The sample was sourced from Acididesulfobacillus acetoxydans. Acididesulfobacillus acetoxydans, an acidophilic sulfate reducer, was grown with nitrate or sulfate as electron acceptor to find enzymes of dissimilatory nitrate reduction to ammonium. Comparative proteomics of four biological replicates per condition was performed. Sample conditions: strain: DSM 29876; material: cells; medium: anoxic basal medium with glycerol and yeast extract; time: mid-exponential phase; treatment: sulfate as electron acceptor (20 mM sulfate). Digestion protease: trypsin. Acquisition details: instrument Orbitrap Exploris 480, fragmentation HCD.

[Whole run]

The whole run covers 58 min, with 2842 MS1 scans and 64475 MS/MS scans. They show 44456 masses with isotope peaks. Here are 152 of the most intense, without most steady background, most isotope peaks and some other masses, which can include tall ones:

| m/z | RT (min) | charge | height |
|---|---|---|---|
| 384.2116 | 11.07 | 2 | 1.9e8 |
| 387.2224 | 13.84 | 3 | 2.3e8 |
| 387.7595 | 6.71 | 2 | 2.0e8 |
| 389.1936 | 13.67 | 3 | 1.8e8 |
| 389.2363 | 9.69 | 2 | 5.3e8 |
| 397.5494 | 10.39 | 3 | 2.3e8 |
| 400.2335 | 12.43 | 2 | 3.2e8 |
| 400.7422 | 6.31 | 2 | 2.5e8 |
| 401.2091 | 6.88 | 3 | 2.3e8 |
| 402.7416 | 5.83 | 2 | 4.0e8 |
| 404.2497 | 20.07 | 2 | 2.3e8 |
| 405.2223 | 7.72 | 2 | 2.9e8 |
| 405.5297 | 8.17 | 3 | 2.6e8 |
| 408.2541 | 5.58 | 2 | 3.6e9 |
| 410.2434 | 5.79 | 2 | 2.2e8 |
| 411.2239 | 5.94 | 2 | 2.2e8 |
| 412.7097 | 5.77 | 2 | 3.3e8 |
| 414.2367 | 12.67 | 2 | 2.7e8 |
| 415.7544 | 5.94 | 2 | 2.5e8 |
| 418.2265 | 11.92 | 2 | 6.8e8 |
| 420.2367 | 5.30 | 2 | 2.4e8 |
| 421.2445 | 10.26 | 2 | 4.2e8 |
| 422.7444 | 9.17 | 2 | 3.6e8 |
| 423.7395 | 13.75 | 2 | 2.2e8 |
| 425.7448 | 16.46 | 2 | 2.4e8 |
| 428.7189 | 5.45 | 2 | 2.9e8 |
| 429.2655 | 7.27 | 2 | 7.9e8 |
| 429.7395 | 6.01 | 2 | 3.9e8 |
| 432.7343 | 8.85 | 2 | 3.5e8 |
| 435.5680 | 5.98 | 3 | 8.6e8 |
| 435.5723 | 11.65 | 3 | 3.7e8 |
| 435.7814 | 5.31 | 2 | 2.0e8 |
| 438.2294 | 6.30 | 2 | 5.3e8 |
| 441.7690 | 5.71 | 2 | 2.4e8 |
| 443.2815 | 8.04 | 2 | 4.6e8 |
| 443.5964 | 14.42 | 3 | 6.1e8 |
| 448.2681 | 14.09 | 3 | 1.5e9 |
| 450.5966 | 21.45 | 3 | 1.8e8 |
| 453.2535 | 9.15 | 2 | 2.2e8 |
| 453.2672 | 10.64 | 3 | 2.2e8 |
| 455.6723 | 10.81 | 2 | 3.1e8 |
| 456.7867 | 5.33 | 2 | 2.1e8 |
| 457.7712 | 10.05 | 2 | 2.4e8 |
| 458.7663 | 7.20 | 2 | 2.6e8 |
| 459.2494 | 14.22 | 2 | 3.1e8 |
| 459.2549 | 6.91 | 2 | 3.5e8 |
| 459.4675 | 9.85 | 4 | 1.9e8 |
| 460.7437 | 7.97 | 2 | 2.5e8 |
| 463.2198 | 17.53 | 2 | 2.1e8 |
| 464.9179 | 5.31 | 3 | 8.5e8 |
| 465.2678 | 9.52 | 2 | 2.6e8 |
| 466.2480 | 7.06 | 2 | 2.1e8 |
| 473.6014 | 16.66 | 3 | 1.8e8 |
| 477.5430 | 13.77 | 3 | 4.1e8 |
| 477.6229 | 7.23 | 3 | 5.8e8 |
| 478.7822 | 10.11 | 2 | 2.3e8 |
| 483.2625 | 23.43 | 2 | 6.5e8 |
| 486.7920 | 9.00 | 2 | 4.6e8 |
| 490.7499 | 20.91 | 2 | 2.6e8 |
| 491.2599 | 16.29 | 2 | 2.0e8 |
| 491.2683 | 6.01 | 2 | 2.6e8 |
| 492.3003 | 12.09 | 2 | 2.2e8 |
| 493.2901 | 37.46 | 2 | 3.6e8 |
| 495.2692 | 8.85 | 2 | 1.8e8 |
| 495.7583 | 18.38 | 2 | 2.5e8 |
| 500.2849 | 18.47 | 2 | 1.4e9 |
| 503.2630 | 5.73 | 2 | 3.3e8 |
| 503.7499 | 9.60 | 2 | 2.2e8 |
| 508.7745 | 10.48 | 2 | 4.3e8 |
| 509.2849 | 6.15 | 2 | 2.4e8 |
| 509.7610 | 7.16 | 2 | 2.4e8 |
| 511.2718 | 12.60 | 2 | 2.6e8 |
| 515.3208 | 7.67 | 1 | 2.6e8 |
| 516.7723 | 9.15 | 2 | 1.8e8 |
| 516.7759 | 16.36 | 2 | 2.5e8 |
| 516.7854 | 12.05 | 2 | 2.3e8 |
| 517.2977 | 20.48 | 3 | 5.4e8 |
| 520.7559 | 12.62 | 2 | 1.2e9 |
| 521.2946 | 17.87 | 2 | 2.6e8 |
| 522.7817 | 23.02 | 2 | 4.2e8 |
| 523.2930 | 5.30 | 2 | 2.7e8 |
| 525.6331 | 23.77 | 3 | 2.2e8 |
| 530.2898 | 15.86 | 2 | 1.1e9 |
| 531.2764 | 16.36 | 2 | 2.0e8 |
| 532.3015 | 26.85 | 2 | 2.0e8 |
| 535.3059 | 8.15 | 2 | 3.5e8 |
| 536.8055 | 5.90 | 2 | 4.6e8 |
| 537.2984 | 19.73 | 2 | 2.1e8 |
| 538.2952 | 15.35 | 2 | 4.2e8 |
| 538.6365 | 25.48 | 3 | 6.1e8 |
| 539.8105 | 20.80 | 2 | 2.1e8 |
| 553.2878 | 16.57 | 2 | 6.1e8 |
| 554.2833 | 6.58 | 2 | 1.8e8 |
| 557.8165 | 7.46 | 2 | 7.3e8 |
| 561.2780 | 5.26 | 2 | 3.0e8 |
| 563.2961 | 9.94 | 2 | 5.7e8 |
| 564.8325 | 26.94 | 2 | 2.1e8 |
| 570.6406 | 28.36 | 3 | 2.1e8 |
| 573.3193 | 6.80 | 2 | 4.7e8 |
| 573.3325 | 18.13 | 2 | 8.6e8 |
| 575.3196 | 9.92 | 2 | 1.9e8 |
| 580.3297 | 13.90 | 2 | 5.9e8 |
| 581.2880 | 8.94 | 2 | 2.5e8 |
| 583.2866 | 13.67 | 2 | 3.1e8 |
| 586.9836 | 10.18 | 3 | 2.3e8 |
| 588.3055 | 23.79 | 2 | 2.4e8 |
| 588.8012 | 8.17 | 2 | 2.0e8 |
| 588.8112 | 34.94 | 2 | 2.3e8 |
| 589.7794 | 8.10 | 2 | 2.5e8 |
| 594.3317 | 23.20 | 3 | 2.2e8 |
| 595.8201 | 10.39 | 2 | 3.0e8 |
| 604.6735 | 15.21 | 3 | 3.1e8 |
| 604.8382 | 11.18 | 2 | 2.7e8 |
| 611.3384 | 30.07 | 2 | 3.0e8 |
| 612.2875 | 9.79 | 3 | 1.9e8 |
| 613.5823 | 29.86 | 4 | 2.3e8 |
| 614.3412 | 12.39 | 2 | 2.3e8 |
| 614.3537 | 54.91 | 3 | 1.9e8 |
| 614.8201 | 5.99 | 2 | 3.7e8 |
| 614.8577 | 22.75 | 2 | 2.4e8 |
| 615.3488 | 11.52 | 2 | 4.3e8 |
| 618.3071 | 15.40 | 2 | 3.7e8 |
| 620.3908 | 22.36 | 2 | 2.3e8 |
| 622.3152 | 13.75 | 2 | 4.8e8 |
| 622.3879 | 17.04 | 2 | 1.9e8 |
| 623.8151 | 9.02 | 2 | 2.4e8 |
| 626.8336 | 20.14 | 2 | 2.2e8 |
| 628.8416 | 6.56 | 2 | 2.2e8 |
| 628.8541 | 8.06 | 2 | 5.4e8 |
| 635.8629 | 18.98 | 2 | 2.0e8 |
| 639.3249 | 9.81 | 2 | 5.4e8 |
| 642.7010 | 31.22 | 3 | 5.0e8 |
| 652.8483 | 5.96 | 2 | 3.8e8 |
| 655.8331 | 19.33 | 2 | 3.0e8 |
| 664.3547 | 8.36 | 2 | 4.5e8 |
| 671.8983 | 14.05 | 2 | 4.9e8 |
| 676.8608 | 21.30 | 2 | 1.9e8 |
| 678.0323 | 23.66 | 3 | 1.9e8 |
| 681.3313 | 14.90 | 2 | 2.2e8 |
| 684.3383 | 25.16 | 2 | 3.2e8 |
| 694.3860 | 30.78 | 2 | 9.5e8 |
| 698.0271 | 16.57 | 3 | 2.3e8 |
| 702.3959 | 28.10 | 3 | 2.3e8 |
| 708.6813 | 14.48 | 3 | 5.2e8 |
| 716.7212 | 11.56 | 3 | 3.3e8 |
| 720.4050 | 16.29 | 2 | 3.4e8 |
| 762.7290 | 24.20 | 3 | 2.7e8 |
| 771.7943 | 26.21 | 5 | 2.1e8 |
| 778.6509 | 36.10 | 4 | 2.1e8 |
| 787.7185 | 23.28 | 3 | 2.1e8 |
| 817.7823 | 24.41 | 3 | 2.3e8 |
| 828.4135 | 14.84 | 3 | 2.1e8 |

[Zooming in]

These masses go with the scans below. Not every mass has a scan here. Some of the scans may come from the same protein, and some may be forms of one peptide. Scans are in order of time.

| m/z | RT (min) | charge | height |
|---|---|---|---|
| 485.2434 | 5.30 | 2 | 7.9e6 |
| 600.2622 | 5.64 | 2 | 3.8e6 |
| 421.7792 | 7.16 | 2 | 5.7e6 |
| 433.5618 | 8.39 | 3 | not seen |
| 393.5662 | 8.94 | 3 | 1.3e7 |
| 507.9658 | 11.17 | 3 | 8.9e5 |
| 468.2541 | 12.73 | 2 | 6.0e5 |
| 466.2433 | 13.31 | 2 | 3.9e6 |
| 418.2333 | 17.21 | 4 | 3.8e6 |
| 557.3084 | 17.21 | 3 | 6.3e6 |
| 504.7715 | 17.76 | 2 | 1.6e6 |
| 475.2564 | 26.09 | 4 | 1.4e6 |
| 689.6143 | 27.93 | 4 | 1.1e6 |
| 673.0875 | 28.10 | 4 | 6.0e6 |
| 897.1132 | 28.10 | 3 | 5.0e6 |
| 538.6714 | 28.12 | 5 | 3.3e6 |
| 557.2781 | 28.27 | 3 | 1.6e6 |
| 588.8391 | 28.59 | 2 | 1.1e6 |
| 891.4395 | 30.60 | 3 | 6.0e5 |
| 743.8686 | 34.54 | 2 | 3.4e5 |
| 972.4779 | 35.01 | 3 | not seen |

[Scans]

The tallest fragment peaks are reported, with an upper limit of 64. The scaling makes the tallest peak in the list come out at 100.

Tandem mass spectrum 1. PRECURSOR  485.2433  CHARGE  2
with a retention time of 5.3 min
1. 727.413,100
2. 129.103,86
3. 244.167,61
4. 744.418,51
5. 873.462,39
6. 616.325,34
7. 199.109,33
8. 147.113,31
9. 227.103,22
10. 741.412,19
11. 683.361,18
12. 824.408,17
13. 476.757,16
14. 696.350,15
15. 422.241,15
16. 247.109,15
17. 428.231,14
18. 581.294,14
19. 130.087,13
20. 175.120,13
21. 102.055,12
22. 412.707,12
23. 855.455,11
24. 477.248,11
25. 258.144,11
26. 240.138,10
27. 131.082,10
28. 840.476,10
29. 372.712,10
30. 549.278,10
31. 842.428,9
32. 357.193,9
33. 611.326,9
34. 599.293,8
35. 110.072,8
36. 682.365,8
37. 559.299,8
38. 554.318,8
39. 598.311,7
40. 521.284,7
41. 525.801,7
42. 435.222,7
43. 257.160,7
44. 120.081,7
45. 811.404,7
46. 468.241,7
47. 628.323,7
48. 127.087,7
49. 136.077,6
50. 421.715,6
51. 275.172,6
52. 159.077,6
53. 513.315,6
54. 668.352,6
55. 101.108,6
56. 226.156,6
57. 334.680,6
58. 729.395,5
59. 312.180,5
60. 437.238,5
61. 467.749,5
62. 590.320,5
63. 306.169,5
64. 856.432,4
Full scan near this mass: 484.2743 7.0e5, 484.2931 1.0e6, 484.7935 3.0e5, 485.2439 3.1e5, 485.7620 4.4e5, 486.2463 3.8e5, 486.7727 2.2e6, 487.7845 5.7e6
Peak identities: {"175.120": "y1", "611.326": "y5", "306.169": "y5++", "682.365": "y6", "811.404": "y7", "159.077": "b2", "131.082": "a2", "102.055": "E immonium", "110.072": "H immonium"}
What it could be:
1. SAEAHEGLR (confidence 90%)
Protein: Isoleucine--tRNA ligase (ileS, A0A8S0W560)

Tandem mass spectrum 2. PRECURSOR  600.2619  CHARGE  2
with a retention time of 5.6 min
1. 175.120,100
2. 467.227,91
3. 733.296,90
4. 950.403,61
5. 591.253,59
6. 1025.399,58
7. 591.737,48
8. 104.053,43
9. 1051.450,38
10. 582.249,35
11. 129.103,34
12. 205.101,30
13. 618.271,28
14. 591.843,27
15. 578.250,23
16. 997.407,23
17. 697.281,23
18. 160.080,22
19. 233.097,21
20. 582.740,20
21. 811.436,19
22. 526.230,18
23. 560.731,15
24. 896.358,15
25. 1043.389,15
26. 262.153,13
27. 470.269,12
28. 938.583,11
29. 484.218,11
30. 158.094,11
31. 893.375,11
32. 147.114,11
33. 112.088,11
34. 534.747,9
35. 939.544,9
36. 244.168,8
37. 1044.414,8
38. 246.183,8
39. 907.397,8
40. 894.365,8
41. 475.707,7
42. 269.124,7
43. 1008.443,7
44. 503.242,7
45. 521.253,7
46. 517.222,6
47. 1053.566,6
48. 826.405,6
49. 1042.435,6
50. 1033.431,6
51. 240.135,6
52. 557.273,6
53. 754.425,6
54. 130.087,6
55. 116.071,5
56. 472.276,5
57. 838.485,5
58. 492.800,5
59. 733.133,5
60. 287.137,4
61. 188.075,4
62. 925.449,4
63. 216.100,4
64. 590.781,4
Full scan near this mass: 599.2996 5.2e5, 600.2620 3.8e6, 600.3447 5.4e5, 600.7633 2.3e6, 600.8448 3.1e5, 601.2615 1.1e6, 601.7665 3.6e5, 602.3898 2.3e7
Peak identities: {"175.120": "y1", "467.227": "y3", "582.249": "y4", "697.281": "y5", "484.218": "y8++", "534.747": "y9++", "233.097": "b2", "503.242": "b5", "618.271": "b6", "733.296": "b7", "896.358": "b8", "1025.399": "b9", "158.094": "y1-NH3", "287.137": "y2-NH3", "893.375": "y7-NH3", "950.403": "y8-NH3", "475.707": "y8-NH3++", "1051.450": "y9-NH3", "526.230": "y9-NH3++", "205.101": "a2", "997.407": "a9", "591.253": "prec-H2O++", "216.100": "int(TGG)", "104.053": "M immonium", "112.088": "R-NH3 immonium"}
What it could be:
1. MTGGRDDYER (confidence 99%)
Protein: ArgK protein (DEACI_1921, A0A8S0XWU0)

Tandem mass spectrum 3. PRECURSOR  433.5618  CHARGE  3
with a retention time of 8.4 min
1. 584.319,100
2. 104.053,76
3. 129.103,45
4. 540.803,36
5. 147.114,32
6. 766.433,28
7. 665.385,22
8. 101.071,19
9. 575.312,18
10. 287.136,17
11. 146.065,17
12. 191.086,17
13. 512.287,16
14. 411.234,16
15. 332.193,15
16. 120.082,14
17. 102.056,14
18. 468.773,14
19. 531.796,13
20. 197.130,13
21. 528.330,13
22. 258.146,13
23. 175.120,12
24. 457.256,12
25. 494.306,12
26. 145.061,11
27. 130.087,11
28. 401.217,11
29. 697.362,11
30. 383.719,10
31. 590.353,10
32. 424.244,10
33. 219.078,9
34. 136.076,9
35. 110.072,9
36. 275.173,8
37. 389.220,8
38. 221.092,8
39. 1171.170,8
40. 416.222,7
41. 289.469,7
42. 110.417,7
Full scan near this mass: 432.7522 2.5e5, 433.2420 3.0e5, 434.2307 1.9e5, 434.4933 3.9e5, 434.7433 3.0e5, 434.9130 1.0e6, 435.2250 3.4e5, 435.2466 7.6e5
Peak identities: {"175.120": "y1", "766.433": "y8", "383.719": "y8++", "512.287": "y10++", "540.803": "y11++", "219.078": "b2", "531.796": "y11-H2O++", "191.086": "a2", "104.053": "M immonium", "110.072": "H immonium"}
What it could be:
1. SMGTRGHLGGVAR (confidence 25%)
Protein: ArgK protein (DEACI_1921, A0A8S0XWU0), if the peptide is right

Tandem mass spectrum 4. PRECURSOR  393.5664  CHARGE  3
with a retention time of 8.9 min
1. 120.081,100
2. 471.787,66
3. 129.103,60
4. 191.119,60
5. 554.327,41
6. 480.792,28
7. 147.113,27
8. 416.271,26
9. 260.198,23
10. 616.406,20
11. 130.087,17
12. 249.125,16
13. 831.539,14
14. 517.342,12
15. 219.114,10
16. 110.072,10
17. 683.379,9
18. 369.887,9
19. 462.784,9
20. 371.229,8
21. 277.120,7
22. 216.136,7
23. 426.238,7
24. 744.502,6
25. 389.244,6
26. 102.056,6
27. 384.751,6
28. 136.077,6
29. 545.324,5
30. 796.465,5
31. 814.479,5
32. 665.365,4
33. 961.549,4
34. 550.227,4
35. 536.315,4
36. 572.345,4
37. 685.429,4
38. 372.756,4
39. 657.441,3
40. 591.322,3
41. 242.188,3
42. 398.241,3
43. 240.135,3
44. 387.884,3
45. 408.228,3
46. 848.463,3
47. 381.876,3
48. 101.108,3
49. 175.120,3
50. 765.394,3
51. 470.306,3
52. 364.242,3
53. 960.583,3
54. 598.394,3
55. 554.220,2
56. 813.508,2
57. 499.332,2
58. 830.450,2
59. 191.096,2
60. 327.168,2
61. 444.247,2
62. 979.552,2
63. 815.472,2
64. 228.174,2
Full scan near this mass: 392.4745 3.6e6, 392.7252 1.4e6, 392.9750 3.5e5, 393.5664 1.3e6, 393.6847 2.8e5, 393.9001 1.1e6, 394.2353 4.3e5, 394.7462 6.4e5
Peak identities: {"147.113": "y1", "260.198": "y2", "389.244": "y3", "517.342": "y4", "616.406": "y5", "744.502": "y6", "372.756": "y6++", "831.539": "y7", "416.271": "y7++", "960.583": "y8", "480.792": "y8++", "554.327": "y9++", "369.887": "y9+++", "219.114": "b2", "129.103": "y1-H2O", "130.087": "y1-NH3", "242.188": "y2-H2O", "371.229": "y3-H2O", "499.332": "y4-H2O", "598.394": "y5-H2O", "364.242": "y6-NH3++", "471.787": "y8-H2O++", "545.324": "y9-H2O++", "191.119": "a2", "216.136": "int(SK)", "228.174": "int(KV)", "249.125": "int(FE-CO)", "277.120": "int(FE)", "444.247": "int(ESKV)", "101.108": "K immonium", "102.056": "E immonium", "120.081": "F immonium"}
What it could be:
1. AFESKVKELK (confidence 99%)
Protein: Probable membrane transporter protein (DEACI_1329, A0A8S0XB26)

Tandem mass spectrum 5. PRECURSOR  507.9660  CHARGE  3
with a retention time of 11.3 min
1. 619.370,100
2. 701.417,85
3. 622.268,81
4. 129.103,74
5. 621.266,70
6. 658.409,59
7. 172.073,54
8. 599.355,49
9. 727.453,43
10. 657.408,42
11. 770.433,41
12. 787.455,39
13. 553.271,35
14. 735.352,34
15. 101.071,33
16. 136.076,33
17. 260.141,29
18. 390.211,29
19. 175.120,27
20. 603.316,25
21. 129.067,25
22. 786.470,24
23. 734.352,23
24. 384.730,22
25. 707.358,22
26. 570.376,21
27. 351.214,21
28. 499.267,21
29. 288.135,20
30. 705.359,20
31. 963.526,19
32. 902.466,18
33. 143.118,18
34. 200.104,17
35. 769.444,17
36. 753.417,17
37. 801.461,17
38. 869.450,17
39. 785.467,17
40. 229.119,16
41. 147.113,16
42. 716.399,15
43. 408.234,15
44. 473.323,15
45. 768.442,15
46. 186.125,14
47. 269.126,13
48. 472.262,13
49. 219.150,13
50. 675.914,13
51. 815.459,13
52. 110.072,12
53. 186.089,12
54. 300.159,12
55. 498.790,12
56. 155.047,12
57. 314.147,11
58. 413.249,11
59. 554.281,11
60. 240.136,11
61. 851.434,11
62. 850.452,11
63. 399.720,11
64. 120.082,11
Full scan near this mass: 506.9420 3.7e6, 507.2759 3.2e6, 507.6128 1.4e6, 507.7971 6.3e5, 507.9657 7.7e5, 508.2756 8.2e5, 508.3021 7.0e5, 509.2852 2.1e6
Peak identities: {"147.113": "y1", "619.370": "y10++", "413.249": "y10+++", "675.914": "y11++", "172.073": "b2", "129.103": "y1-H2O", "155.047": "b2-NH3", "101.071": "Q immonium"}
What it could be:
1. GNLPQREPEILKK (confidence 90%)
Protein: Isoleucine--tRNA ligase (ileS, A0A8S0W560)
Probably mixed in: RDEYGIQSGIRPK [z=3] - y5 570.376, b5 621.266, y6 657.408, b6 734.352, y7 785.467

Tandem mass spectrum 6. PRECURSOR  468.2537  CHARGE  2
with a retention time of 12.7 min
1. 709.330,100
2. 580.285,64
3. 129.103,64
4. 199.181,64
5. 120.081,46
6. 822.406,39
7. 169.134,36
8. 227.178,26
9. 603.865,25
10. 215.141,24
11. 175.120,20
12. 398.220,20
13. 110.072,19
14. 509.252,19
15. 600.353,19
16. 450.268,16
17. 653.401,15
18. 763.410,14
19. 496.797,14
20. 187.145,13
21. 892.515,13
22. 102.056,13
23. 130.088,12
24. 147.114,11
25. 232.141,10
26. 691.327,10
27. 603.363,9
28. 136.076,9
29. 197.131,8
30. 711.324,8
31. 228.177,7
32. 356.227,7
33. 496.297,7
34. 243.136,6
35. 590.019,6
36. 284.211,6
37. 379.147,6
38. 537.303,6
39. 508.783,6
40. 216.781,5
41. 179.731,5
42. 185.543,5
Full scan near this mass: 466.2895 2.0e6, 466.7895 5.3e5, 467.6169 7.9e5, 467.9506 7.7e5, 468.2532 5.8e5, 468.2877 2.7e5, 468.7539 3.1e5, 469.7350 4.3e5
Peak identities: {"175.120": "y1", "232.141": "y2", "509.252": "y5", "580.285": "y6", "709.330": "y7", "822.406": "y8", "227.178": "b2", "356.227": "b3", "691.327": "y7-H2O", "199.181": "a2", "215.141": "int(LE-CO)", "243.136": "int(LE)", "102.056": "E immonium", "136.076": "Y immonium"}
What it could be:
1. ILEAGGYGR (confidence 99%)
Protein: ArgK protein (DEACI_1921, A0A8S0XWU0)

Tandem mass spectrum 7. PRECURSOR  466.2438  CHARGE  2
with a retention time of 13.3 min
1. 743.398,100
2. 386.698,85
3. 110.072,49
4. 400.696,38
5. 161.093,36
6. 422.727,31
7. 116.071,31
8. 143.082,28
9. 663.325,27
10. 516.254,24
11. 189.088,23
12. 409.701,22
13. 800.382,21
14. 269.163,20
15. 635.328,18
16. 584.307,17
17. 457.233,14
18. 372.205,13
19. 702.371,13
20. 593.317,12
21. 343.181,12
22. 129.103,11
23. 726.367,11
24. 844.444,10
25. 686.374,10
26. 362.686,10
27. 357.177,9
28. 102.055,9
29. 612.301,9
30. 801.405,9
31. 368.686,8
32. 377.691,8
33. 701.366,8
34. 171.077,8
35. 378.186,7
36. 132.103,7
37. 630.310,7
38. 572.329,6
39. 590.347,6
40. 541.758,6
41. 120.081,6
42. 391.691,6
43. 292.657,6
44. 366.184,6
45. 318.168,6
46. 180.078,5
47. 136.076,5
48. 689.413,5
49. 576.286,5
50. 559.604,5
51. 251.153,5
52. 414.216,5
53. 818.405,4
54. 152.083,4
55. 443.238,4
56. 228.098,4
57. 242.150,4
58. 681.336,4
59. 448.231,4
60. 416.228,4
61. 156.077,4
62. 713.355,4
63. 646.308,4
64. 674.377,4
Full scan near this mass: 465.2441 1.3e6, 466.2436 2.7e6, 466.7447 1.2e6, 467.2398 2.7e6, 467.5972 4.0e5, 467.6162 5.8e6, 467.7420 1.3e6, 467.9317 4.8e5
Peak identities: {"132.103": "y1", "269.163": "y2", "416.228": "y3", "572.329": "y4", "686.374": "y5", "743.398": "y6", "372.205": "y6++", "844.444": "y7", "422.727": "y7++", "189.088": "b2", "516.254": "b5", "663.325": "b6", "800.382": "b7", "400.696": "b7++", "251.153": "y2-H2O", "726.367": "y6-NH3", "414.216": "y7-NH3++", "171.077": "b2-H2O", "228.098": "b3-H2O", "391.691": "b7-H2O++", "161.093": "a2", "635.328": "a6", "457.233": "prec-H2O++", "110.072": "H immonium", "120.081": "F immonium"}
What it could be:
1. STGNRFHL (confidence 99%)
Protein: Cytochrome b subunit of formate dehydrogenase (DEACI_2864, A0A8S0WZV6)

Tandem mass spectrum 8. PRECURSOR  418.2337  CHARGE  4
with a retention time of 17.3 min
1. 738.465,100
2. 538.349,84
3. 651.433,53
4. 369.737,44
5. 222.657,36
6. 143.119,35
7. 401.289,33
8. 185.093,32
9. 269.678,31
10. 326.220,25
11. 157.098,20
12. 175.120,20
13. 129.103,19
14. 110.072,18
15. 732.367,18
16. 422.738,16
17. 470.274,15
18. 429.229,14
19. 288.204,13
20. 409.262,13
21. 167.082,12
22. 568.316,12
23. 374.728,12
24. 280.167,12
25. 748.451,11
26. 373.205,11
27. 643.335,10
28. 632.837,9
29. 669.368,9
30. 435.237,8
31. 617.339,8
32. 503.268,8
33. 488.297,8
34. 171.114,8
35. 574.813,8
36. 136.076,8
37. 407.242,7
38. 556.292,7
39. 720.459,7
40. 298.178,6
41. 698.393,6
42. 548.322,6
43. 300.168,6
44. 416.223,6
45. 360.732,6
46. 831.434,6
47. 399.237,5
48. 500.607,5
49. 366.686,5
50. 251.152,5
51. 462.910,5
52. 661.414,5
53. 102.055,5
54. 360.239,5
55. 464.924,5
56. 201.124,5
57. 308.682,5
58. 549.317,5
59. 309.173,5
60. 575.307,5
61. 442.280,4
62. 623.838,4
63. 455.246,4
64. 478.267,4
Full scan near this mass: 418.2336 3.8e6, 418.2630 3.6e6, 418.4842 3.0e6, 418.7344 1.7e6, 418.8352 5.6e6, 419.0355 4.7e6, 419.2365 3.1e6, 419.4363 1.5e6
Peak identities: {"360.239": "y3", "488.297": "y4", "617.339": "y5", "309.173": "y5++", "732.367": "y6", "366.686": "y6++", "831.434": "y7", "416.223": "y7++", "574.813": "y10++", "643.335": "y11++", "429.229": "y11+++", "462.910": "y12+++", "500.607": "y13+++", "171.114": "b2", "129.103": "y1-H2O", "300.168": "y5-H2O++", "143.119": "a2", "102.055": "E immonium", "110.072": "H immonium"}
What it could be:
1. AVLTHGFLVDEQGRK (confidence 99%)
Protein: Isoleucine--tRNA ligase (ileS, A0A8S0W560)

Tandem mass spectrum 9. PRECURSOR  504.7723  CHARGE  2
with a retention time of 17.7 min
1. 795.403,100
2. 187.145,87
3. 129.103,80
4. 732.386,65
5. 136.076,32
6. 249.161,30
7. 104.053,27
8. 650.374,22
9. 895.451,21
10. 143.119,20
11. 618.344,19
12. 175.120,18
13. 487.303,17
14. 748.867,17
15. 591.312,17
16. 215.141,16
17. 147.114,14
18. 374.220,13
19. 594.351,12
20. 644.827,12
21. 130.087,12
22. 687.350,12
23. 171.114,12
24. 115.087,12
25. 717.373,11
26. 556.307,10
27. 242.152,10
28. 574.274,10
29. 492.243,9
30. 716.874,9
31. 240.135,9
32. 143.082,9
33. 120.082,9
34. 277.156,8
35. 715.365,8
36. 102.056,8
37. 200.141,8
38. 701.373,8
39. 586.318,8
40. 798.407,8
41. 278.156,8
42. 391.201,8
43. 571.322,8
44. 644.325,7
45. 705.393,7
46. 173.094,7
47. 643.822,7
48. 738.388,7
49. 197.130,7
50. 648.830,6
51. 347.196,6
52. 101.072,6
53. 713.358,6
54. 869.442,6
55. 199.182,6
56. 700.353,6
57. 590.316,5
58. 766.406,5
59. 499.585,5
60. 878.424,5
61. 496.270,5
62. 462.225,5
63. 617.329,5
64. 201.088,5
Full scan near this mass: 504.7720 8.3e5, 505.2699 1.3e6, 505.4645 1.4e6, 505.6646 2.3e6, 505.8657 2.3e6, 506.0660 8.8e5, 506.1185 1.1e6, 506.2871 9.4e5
Peak identities: {"175.120": "y1", "374.220": "y3", "487.303": "y4", "618.344": "y5", "732.386": "y6", "895.451": "y7", "277.156": "b2", "391.201": "b3", "715.365": "y6-NH3", "878.424": "y7-NH3", "249.161": "a2", "101.072": "Q immonium", "104.053": "M immonium", "136.076": "Y immonium"}
What it could be:
1. IYNMIAQR (confidence 99%)
Protein: Isoleucine--tRNA ligase (ileS, A0A8S0W560)

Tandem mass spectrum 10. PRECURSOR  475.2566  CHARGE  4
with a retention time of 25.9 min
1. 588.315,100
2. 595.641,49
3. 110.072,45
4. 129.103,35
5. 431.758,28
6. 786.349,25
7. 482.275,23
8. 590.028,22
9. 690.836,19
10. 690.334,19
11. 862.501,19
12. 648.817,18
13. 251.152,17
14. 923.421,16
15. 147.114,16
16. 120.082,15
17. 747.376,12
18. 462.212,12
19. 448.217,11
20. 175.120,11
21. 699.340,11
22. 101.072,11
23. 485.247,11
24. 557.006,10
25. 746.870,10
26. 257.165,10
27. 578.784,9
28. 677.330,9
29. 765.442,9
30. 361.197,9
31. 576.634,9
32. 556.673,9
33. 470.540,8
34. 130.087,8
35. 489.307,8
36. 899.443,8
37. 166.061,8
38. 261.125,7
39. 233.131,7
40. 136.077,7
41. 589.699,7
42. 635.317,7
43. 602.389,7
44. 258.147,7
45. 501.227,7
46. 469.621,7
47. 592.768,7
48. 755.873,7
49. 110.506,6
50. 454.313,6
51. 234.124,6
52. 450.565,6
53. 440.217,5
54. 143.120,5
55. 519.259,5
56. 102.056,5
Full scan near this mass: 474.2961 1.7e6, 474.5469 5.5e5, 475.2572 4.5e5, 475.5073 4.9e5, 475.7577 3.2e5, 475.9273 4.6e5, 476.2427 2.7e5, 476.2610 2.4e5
Peak identities: {"147.114": "y1", "489.307": "y4", "602.389": "y5", "765.442": "y6", "862.501": "y7", "431.758": "y7++", "576.634": "y14+++", "595.641": "y15+++", "899.443": "b8", "648.817": "b11++", "755.873": "b13++", "129.103": "y1-H2O", "130.087": "y1-NH3", "258.147": "y2-NH3", "699.340": "y11-H2O++", "746.870": "b13-H2O++", "747.376": "b13-NH3++", "143.120": "a2", "101.072": "Q immonium", "110.072": "H immonium", "136.077": "Y immonium"}
What it could be:
1. LGVRGDWDHPYLTLQK (confidence 99%)
Protein: Isoleucine--tRNA ligase (ileS, A0A8S0W560)

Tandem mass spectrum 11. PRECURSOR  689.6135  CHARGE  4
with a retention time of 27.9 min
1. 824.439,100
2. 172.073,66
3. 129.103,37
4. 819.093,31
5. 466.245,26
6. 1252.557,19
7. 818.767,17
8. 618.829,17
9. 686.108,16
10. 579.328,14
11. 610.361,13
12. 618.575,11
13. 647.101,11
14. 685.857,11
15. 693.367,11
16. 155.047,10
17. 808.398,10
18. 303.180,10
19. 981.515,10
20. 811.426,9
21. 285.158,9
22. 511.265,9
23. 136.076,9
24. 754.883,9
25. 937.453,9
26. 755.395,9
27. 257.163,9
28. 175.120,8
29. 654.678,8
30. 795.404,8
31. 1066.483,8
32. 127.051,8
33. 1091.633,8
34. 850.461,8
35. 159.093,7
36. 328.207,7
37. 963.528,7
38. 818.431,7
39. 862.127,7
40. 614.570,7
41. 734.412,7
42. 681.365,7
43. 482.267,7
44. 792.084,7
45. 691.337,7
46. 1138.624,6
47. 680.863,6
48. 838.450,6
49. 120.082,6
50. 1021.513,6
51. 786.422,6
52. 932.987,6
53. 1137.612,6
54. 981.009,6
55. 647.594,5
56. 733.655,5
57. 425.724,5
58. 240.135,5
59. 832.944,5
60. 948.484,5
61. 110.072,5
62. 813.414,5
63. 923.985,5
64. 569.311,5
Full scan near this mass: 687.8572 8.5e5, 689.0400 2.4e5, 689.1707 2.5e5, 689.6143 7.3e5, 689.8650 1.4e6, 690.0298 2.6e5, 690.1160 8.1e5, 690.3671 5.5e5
Peak identities: {"175.120": "y1", "303.180": "y2", "466.245": "y3", "579.328": "y4", "693.367": "y5", "808.398": "y6", "937.453": "y7", "1066.483": "y8", "1252.557": "y9", "754.883": "y11++", "811.426": "y12++", "981.009": "y15++", "792.084": "y18+++", "824.439": "y19+++", "618.575": "y19++++", "862.127": "y20+++", "172.073": "b2", "285.158": "b3", "795.404": "b7", "1021.513": "b9", "511.265": "b9++", "818.431": "b20+++", "923.985": "y14-NH3++", "155.047": "b2-NH3", "257.163": "a3", "136.076": "Y immonium", "159.093": "W immonium", "618.829": "y19++++ iso1", "818.767": "b20+++ iso1", "981.515": "y15++ iso1"}
What it could be:
1. GNLPQREPEILKKWEEDNLYQR (confidence 99%)
Protein: Isoleucine--tRNA ligase (ileS, A0A8S0W560)

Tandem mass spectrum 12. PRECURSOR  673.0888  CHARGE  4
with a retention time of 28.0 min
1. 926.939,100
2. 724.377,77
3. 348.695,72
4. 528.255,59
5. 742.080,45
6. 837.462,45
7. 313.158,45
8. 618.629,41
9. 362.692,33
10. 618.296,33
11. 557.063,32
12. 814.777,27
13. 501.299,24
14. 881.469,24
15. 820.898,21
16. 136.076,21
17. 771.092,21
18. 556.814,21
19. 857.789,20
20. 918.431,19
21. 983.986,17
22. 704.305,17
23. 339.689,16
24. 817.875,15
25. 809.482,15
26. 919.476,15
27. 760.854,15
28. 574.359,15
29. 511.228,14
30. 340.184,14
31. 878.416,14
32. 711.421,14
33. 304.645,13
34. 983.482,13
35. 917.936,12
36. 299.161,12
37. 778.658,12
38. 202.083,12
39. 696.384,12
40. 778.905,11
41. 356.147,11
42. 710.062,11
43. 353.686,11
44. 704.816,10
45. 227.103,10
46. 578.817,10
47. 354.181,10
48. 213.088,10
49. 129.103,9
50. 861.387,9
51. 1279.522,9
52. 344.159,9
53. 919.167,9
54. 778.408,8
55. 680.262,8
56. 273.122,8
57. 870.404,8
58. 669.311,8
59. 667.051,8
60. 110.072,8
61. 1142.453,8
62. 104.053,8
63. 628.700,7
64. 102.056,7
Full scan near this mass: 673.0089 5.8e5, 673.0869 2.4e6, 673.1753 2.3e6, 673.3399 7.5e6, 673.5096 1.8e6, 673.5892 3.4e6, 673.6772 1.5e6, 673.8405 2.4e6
Peak identities: {"574.359": "y5", "711.421": "y6", "820.898": "y14++", "878.416": "y15++", "926.939": "y16++", "618.296": "y16+++", "983.482": "y17++", "528.255": "b4", "313.158": "b5++", "724.377": "b6", "362.692": "b6++", "837.462": "b7", "917.936": "y16-H2O++", "918.431": "y16-NH3++", "511.228": "b4-NH3", "304.645": "b5-NH3++", "353.686": "b6-H2O++", "354.181": "b6-NH3++", "696.384": "a6", "202.083": "int(NS)", "213.088": "int(PD)", "102.056": "E immonium", "110.072": "H immonium", "618.629": "y16+++ iso1", "983.986": "y17++ iso1"}
What it could be:
1. QERNPVIPDASGHDEWFHKLNSL (confidence 90%)
Protein: Uncharacterized protein (DEACI_1915, A0A8S0WY30)

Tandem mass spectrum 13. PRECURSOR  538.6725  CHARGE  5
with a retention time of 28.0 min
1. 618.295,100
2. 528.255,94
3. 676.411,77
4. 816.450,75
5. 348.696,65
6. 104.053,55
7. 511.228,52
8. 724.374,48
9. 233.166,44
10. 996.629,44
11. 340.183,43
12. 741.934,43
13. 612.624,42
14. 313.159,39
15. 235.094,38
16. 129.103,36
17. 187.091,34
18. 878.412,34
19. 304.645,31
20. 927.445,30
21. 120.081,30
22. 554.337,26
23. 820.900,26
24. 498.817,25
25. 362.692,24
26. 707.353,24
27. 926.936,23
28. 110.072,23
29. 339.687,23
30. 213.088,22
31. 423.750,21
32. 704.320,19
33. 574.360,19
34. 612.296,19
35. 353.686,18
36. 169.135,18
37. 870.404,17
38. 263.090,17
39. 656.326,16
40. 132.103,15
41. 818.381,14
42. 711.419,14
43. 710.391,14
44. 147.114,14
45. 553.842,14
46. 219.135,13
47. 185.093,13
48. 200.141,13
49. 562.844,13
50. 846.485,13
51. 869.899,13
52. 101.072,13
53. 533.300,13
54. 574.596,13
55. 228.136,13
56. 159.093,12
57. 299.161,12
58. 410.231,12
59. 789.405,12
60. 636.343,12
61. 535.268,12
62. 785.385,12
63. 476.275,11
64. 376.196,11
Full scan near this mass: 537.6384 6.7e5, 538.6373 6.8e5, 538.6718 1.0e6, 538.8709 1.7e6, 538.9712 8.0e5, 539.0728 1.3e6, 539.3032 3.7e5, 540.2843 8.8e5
Same neutral mass as scan 12, in a different charge state and at about the same time. Recurring here: that scan's b6, b6++, y5, y6, y14++, y15++, y16++ and y16+++.
Peak identities: {"132.103": "y1", "219.135": "y2", "574.360": "y5", "711.419": "y6", "785.385": "y13++", "820.900": "y14++", "878.412": "y15++", "926.936": "y16++", "618.295": "y16+++", "528.255": "b4", "313.159": "b5++", "724.374": "b6", "362.692": "b6++", "869.899": "y15-NH3++", "511.228": "b4-NH3", "304.645": "b5-NH3++", "707.353": "b6-NH3", "353.686": "b6-H2O++", "410.231": "b7-H2O++", "101.072": "a1", "535.268": "prec-NH3^5", "110.072": "H immonium", "120.081": "F immonium", "159.093": "W immonium", "870.404": "y15-NH3++ iso1", "927.445": "y16++ iso1"}
What it could be:
1. QERNPVIPDASGHDEWFHKLNSL (confidence 99%)
Protein: Uncharacterized protein (DEACI_1915, A0A8S0WY30)

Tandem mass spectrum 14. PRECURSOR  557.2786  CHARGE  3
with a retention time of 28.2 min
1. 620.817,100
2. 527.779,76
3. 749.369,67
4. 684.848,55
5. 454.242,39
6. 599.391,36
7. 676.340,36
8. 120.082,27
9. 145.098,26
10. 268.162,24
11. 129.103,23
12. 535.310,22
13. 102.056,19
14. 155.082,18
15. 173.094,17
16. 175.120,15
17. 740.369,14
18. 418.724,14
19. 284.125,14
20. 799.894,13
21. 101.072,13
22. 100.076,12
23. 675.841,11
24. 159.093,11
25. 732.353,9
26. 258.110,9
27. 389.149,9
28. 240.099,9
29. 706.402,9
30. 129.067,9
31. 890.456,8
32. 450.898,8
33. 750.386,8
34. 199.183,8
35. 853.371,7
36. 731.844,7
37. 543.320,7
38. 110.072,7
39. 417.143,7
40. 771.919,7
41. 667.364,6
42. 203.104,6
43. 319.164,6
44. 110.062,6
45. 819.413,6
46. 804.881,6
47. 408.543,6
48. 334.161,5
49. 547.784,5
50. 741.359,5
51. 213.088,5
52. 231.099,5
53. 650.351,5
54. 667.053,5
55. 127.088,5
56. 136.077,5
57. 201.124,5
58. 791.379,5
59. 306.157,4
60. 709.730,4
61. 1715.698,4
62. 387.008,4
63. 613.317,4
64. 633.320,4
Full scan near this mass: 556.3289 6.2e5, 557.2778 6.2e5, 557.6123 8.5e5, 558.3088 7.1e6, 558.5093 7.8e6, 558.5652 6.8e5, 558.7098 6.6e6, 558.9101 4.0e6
Peak identities: {"175.120": "y1", "535.310": "y4", "268.162": "y4++", "418.724": "y7++", "454.242": "y8++", "527.779": "y9++", "620.817": "y10++", "684.848": "y11++", "749.369": "y12++", "799.894": "y13++", "173.094": "b2", "633.320": "y5-NH3", "819.413": "y7-NH3", "890.456": "y8-NH3", "675.841": "y11-H2O++", "676.340": "y11-NH3++", "740.369": "y12-H2O++", "791.379": "y13-NH3++", "155.082": "b2-H2O", "284.125": "b3-H2O", "145.098": "a2", "203.104": "int(TE-CO)", "213.088": "int(TE-H2O)", "231.099": "int(TE)", "240.099": "int(EQ-H2O)", "258.110": "int(EQ)", "101.072": "Q immonium", "102.056": "E immonium", "120.082": "F immonium", "159.093": "W immonium"}
What it could be:
1. ATEQWFASVDGFRR (confidence 99%)
Protein: Isoleucine--tRNA ligase (ileS, A0A8S0W560)

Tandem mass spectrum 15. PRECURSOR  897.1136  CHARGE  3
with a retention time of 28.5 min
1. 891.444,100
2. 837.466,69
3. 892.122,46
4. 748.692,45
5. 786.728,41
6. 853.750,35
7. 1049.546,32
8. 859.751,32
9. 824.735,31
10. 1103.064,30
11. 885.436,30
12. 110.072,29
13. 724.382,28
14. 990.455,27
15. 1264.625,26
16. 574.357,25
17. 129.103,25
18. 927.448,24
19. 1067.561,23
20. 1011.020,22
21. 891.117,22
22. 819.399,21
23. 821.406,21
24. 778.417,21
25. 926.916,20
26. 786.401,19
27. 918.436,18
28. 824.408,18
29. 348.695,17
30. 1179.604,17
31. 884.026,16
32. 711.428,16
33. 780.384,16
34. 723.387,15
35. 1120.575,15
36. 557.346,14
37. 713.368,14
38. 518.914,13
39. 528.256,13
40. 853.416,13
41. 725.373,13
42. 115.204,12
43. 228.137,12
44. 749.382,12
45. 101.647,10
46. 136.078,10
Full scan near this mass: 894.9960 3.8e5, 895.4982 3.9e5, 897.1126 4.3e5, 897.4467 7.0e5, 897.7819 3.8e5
The same neutral mass as scan 12, in a different charge state and at about the same time. Shared peaks include that scan's b4, b6, b7, y5 and y6.
Peak identities: {"574.357": "y5", "711.428": "y6", "926.916": "y16++", "528.256": "b4", "724.382": "b6", "837.466": "b7", "1049.546": "b9", "1120.575": "b10", "1264.625": "b12", "918.436": "y16-NH3++", "891.117": "prec-H2O+++", "891.444": "prec-NH3+++", "110.072": "H immonium"}
What it could be:
1. QERNPVIPDASGHDEWFHKLNSL (confidence 90%)
Protein: Uncharacterized protein (DEACI_1915, A0A8S0WY30)

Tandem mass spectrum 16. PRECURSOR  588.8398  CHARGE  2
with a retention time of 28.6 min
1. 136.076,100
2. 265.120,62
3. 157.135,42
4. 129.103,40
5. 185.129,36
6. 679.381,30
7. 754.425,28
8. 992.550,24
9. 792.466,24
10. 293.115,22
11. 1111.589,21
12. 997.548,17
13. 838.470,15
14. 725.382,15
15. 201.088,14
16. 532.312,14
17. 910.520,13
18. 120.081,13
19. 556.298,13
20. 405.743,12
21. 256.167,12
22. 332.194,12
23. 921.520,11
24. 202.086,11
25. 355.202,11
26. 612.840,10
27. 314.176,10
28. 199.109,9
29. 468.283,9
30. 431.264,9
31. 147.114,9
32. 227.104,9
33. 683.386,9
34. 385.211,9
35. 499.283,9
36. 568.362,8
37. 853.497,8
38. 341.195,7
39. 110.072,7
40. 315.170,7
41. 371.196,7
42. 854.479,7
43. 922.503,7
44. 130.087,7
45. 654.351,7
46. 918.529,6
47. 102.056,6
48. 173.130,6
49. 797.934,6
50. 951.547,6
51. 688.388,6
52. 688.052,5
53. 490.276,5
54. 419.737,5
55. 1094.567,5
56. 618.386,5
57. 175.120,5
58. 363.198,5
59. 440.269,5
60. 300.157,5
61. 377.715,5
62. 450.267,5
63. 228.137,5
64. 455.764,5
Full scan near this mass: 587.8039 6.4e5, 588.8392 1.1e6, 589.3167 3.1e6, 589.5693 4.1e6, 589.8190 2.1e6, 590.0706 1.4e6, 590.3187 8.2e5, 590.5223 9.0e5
Peak identities: {"147.114": "y1", "332.194": "y3", "431.264": "y4", "532.312": "y5", "679.381": "y6", "792.466": "y7", "992.550": "y9", "185.129": "b2", "256.167": "b3", "385.211": "b4", "129.103": "y1-H2O", "130.087": "y1-NH3", "315.170": "y3-NH3", "157.135": "a2", "102.056": "E immonium", "120.081": "F immonium"}
What it could be:
1. ALAELFTVQGK (confidence 99%)
Protein: Zinc finger SWIM-type profile (DEACI_1880, A0A8S0XWS4)
Probably mixed in: YEPEKIADALLNSGVADKVGHK [z=4] - b2 293.115, y3 341.195, y5 568.362, y6 683.386, y7 754.425, y8 853.497, y9 910.520, y10 997.548, y11 1111.589

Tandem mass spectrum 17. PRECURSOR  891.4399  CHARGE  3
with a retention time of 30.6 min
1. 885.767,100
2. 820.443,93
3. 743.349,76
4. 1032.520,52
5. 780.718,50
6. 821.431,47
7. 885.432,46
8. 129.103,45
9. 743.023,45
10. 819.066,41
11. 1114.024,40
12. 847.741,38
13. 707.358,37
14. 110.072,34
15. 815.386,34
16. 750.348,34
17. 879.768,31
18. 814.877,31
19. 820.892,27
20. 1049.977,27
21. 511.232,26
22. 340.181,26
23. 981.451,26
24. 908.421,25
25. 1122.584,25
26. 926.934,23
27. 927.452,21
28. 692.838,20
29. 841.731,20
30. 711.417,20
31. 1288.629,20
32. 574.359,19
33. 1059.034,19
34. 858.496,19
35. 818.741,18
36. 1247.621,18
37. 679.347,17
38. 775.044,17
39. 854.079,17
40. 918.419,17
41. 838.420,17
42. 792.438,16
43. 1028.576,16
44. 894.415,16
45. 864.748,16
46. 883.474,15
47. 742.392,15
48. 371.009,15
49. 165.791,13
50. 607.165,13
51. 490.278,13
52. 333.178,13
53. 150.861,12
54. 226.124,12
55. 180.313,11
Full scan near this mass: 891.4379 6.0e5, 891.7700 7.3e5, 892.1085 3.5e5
Against scan 15, the neutral mass is about 17.02 Da lighter. The peaks in common include that scan's y5, y6 and y16++. Moved by the same mass: that scan's b4 to 511.232, b6 to 707.358, b7 to 820.443, b9 to 1032.520, b12 to 1247.621.
Peak identities: {"333.178": "y3", "574.359": "y5", "711.417": "y6", "858.496": "y7", "1288.629": "y10", "820.892": "y14++", "926.934": "y16++", "511.232": "b4", "707.358": "b6", "820.443": "b7", "1032.520": "b9", "1247.621": "b12", "692.838": "b13++", "750.348": "b14++", "814.877": "b15++", "981.451": "b17++", "1049.977": "b18++", "1114.024": "b19++", "918.419": "y16-NH3++", "792.438": "a7", "885.432": "prec-H2O+++", "885.767": "prec-NH3+++", "110.072": "H immonium", "815.386": "b15++ iso1"}
What it could be:
1. [Gln->pyro-Glu]-QERNPVIPDASGHDEWFHKLNSL (confidence 99%)
Protein: Uncharacterized protein (DEACI_1915, A0A8S0WY30)

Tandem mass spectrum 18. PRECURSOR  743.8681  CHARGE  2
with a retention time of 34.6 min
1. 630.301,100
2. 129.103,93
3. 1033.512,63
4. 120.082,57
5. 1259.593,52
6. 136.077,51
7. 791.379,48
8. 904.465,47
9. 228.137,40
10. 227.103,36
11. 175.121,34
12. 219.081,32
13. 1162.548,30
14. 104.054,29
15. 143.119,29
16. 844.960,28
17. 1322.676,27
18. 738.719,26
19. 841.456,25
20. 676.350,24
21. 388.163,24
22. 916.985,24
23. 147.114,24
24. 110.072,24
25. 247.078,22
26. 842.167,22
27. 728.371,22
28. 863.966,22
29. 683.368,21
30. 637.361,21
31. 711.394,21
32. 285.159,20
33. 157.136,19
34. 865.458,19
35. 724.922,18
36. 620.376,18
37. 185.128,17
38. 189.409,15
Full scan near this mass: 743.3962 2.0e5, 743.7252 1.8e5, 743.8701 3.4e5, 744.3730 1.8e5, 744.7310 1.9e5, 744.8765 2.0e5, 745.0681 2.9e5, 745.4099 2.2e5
Peak identities: {"175.121": "y1", "676.350": "y6", "791.379": "y7", "904.465": "y8", "1033.512": "y9", "1162.548": "y10", "1259.593": "y11", "630.301": "y11++", "228.137": "b2", "104.054": "M immonium"}
What it could be:
1. LNPEELDEMLAGR (confidence 99%)
Protein: Nitroreductase (DEACI_1636, A0A8S0WY89)

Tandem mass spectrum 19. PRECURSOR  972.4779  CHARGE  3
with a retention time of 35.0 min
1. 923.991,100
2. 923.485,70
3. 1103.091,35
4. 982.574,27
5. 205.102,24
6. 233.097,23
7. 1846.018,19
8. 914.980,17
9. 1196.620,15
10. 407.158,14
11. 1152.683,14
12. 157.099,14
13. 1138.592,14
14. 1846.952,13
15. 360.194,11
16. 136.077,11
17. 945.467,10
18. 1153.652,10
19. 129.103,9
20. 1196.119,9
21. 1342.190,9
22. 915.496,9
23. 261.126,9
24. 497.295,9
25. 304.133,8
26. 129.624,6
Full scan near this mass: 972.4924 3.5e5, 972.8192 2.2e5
Peak identities: {"982.574": "y8", "1152.683": "y10", "923.485": "y16++", "1103.091": "y19++", "1138.592": "y20++", "1196.119": "y21++", "233.097": "b2", "304.133": "b3", "914.980": "y16-NH3++", "205.102": "a2", "261.126": "int(PY)", "360.194": "int(PYV)", "407.158": "int(AGYD)", "136.077": "Y immonium", "923.991": "y16++ iso1", "1196.620": "y21++ iso1"}
What it could be:
1. TMAGYDAPYVPGWDTHGLPIEQQVIR picked at isotope +1 (confidence 70%)
Protein: Isoleucine--tRNA ligase (ileS, A0A8S0W560), if the peptide is right

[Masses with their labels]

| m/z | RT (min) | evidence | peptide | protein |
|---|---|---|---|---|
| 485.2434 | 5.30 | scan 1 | SAEAHEGLR | ileS |
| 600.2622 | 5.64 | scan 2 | MTGGRDDYER | ArgK protein (A0A8S0XWU0) |
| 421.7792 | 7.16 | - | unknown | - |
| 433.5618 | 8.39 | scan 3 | SMGTRGHLGGVAR (only a guess) | ArgK protein (A0A8S0XWU0), if the peptide is right |
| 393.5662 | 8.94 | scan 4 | AFESKVKELK | Probable membrane transporter protein (A0A8S0XB26) |
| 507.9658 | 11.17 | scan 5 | GNLPQREPEILKK | ileS |
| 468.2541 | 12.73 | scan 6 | ILEAGGYGR | ArgK protein (A0A8S0XWU0) |
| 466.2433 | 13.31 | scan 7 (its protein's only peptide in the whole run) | STGNRFHL | Cytochrome b subunit of formate dehydrogenase (A0A8S0WZV6) (rests on one peptide) |
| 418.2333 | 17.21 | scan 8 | AVLTHGFLVDEQGRK | ileS |
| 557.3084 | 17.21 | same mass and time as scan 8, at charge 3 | AVLTHGFLVDEQGRK | ileS |
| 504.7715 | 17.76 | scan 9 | IYNMIAQR | ileS |
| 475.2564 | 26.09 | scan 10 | LGVRGDWDHPYLTLQK | ileS |
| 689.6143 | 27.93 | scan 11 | GNLPQREPEILKKWEEDNLYQR | ileS |
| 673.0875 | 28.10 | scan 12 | QERNPVIPDASGHDEWFHKLNSL | Uncharacterized protein (A0A8S0WY30) |
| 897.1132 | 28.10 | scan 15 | QERNPVIPDASGHDEWFHKLNSL | Uncharacterized protein (A0A8S0WY30) |
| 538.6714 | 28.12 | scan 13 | QERNPVIPDASGHDEWFHKLNSL | Uncharacterized protein (A0A8S0WY30) |
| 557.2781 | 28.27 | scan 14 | ATEQWFASVDGFRR | ileS |
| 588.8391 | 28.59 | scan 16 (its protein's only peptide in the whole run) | ALAELFTVQGK | Zinc finger SWIM-type profile (A0A8S0XWS4) (rests on one peptide) |
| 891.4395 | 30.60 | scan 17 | [Gln->pyro-Glu]-QERNPVIPDASGHDEWFHKLNSL | Uncharacterized protein (A0A8S0WY30) |
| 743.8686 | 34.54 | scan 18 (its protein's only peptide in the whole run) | LNPEELDEMLAGR | Nitroreductase (A0A8S0WY89) (rests on one peptide) |
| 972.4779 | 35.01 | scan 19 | TMAGYDAPYVPGWDTHGLPIEQQVIR picked at isotope +1 (uncertain) | ileS, if the peptide is right |

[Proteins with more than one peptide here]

- Scans 1, 5, 8, 9, 10, 11 and 14: 7 peptides of Isoleucine--tRNA ligase (ileS, A0A8S0W560). These scans cover residues 18-39, 143-158, 407-420, 440-447, 580-594 and 873-881 of its 924 residues. Scan 19 may belong here too.
- Scans 2 and 6: 2 peptides of ArgK protein (DEACI_1921, A0A8S0XWU0). These scans cover residues 135-143 and 311-320 of its 320 residues. Scan 3 may belong here too.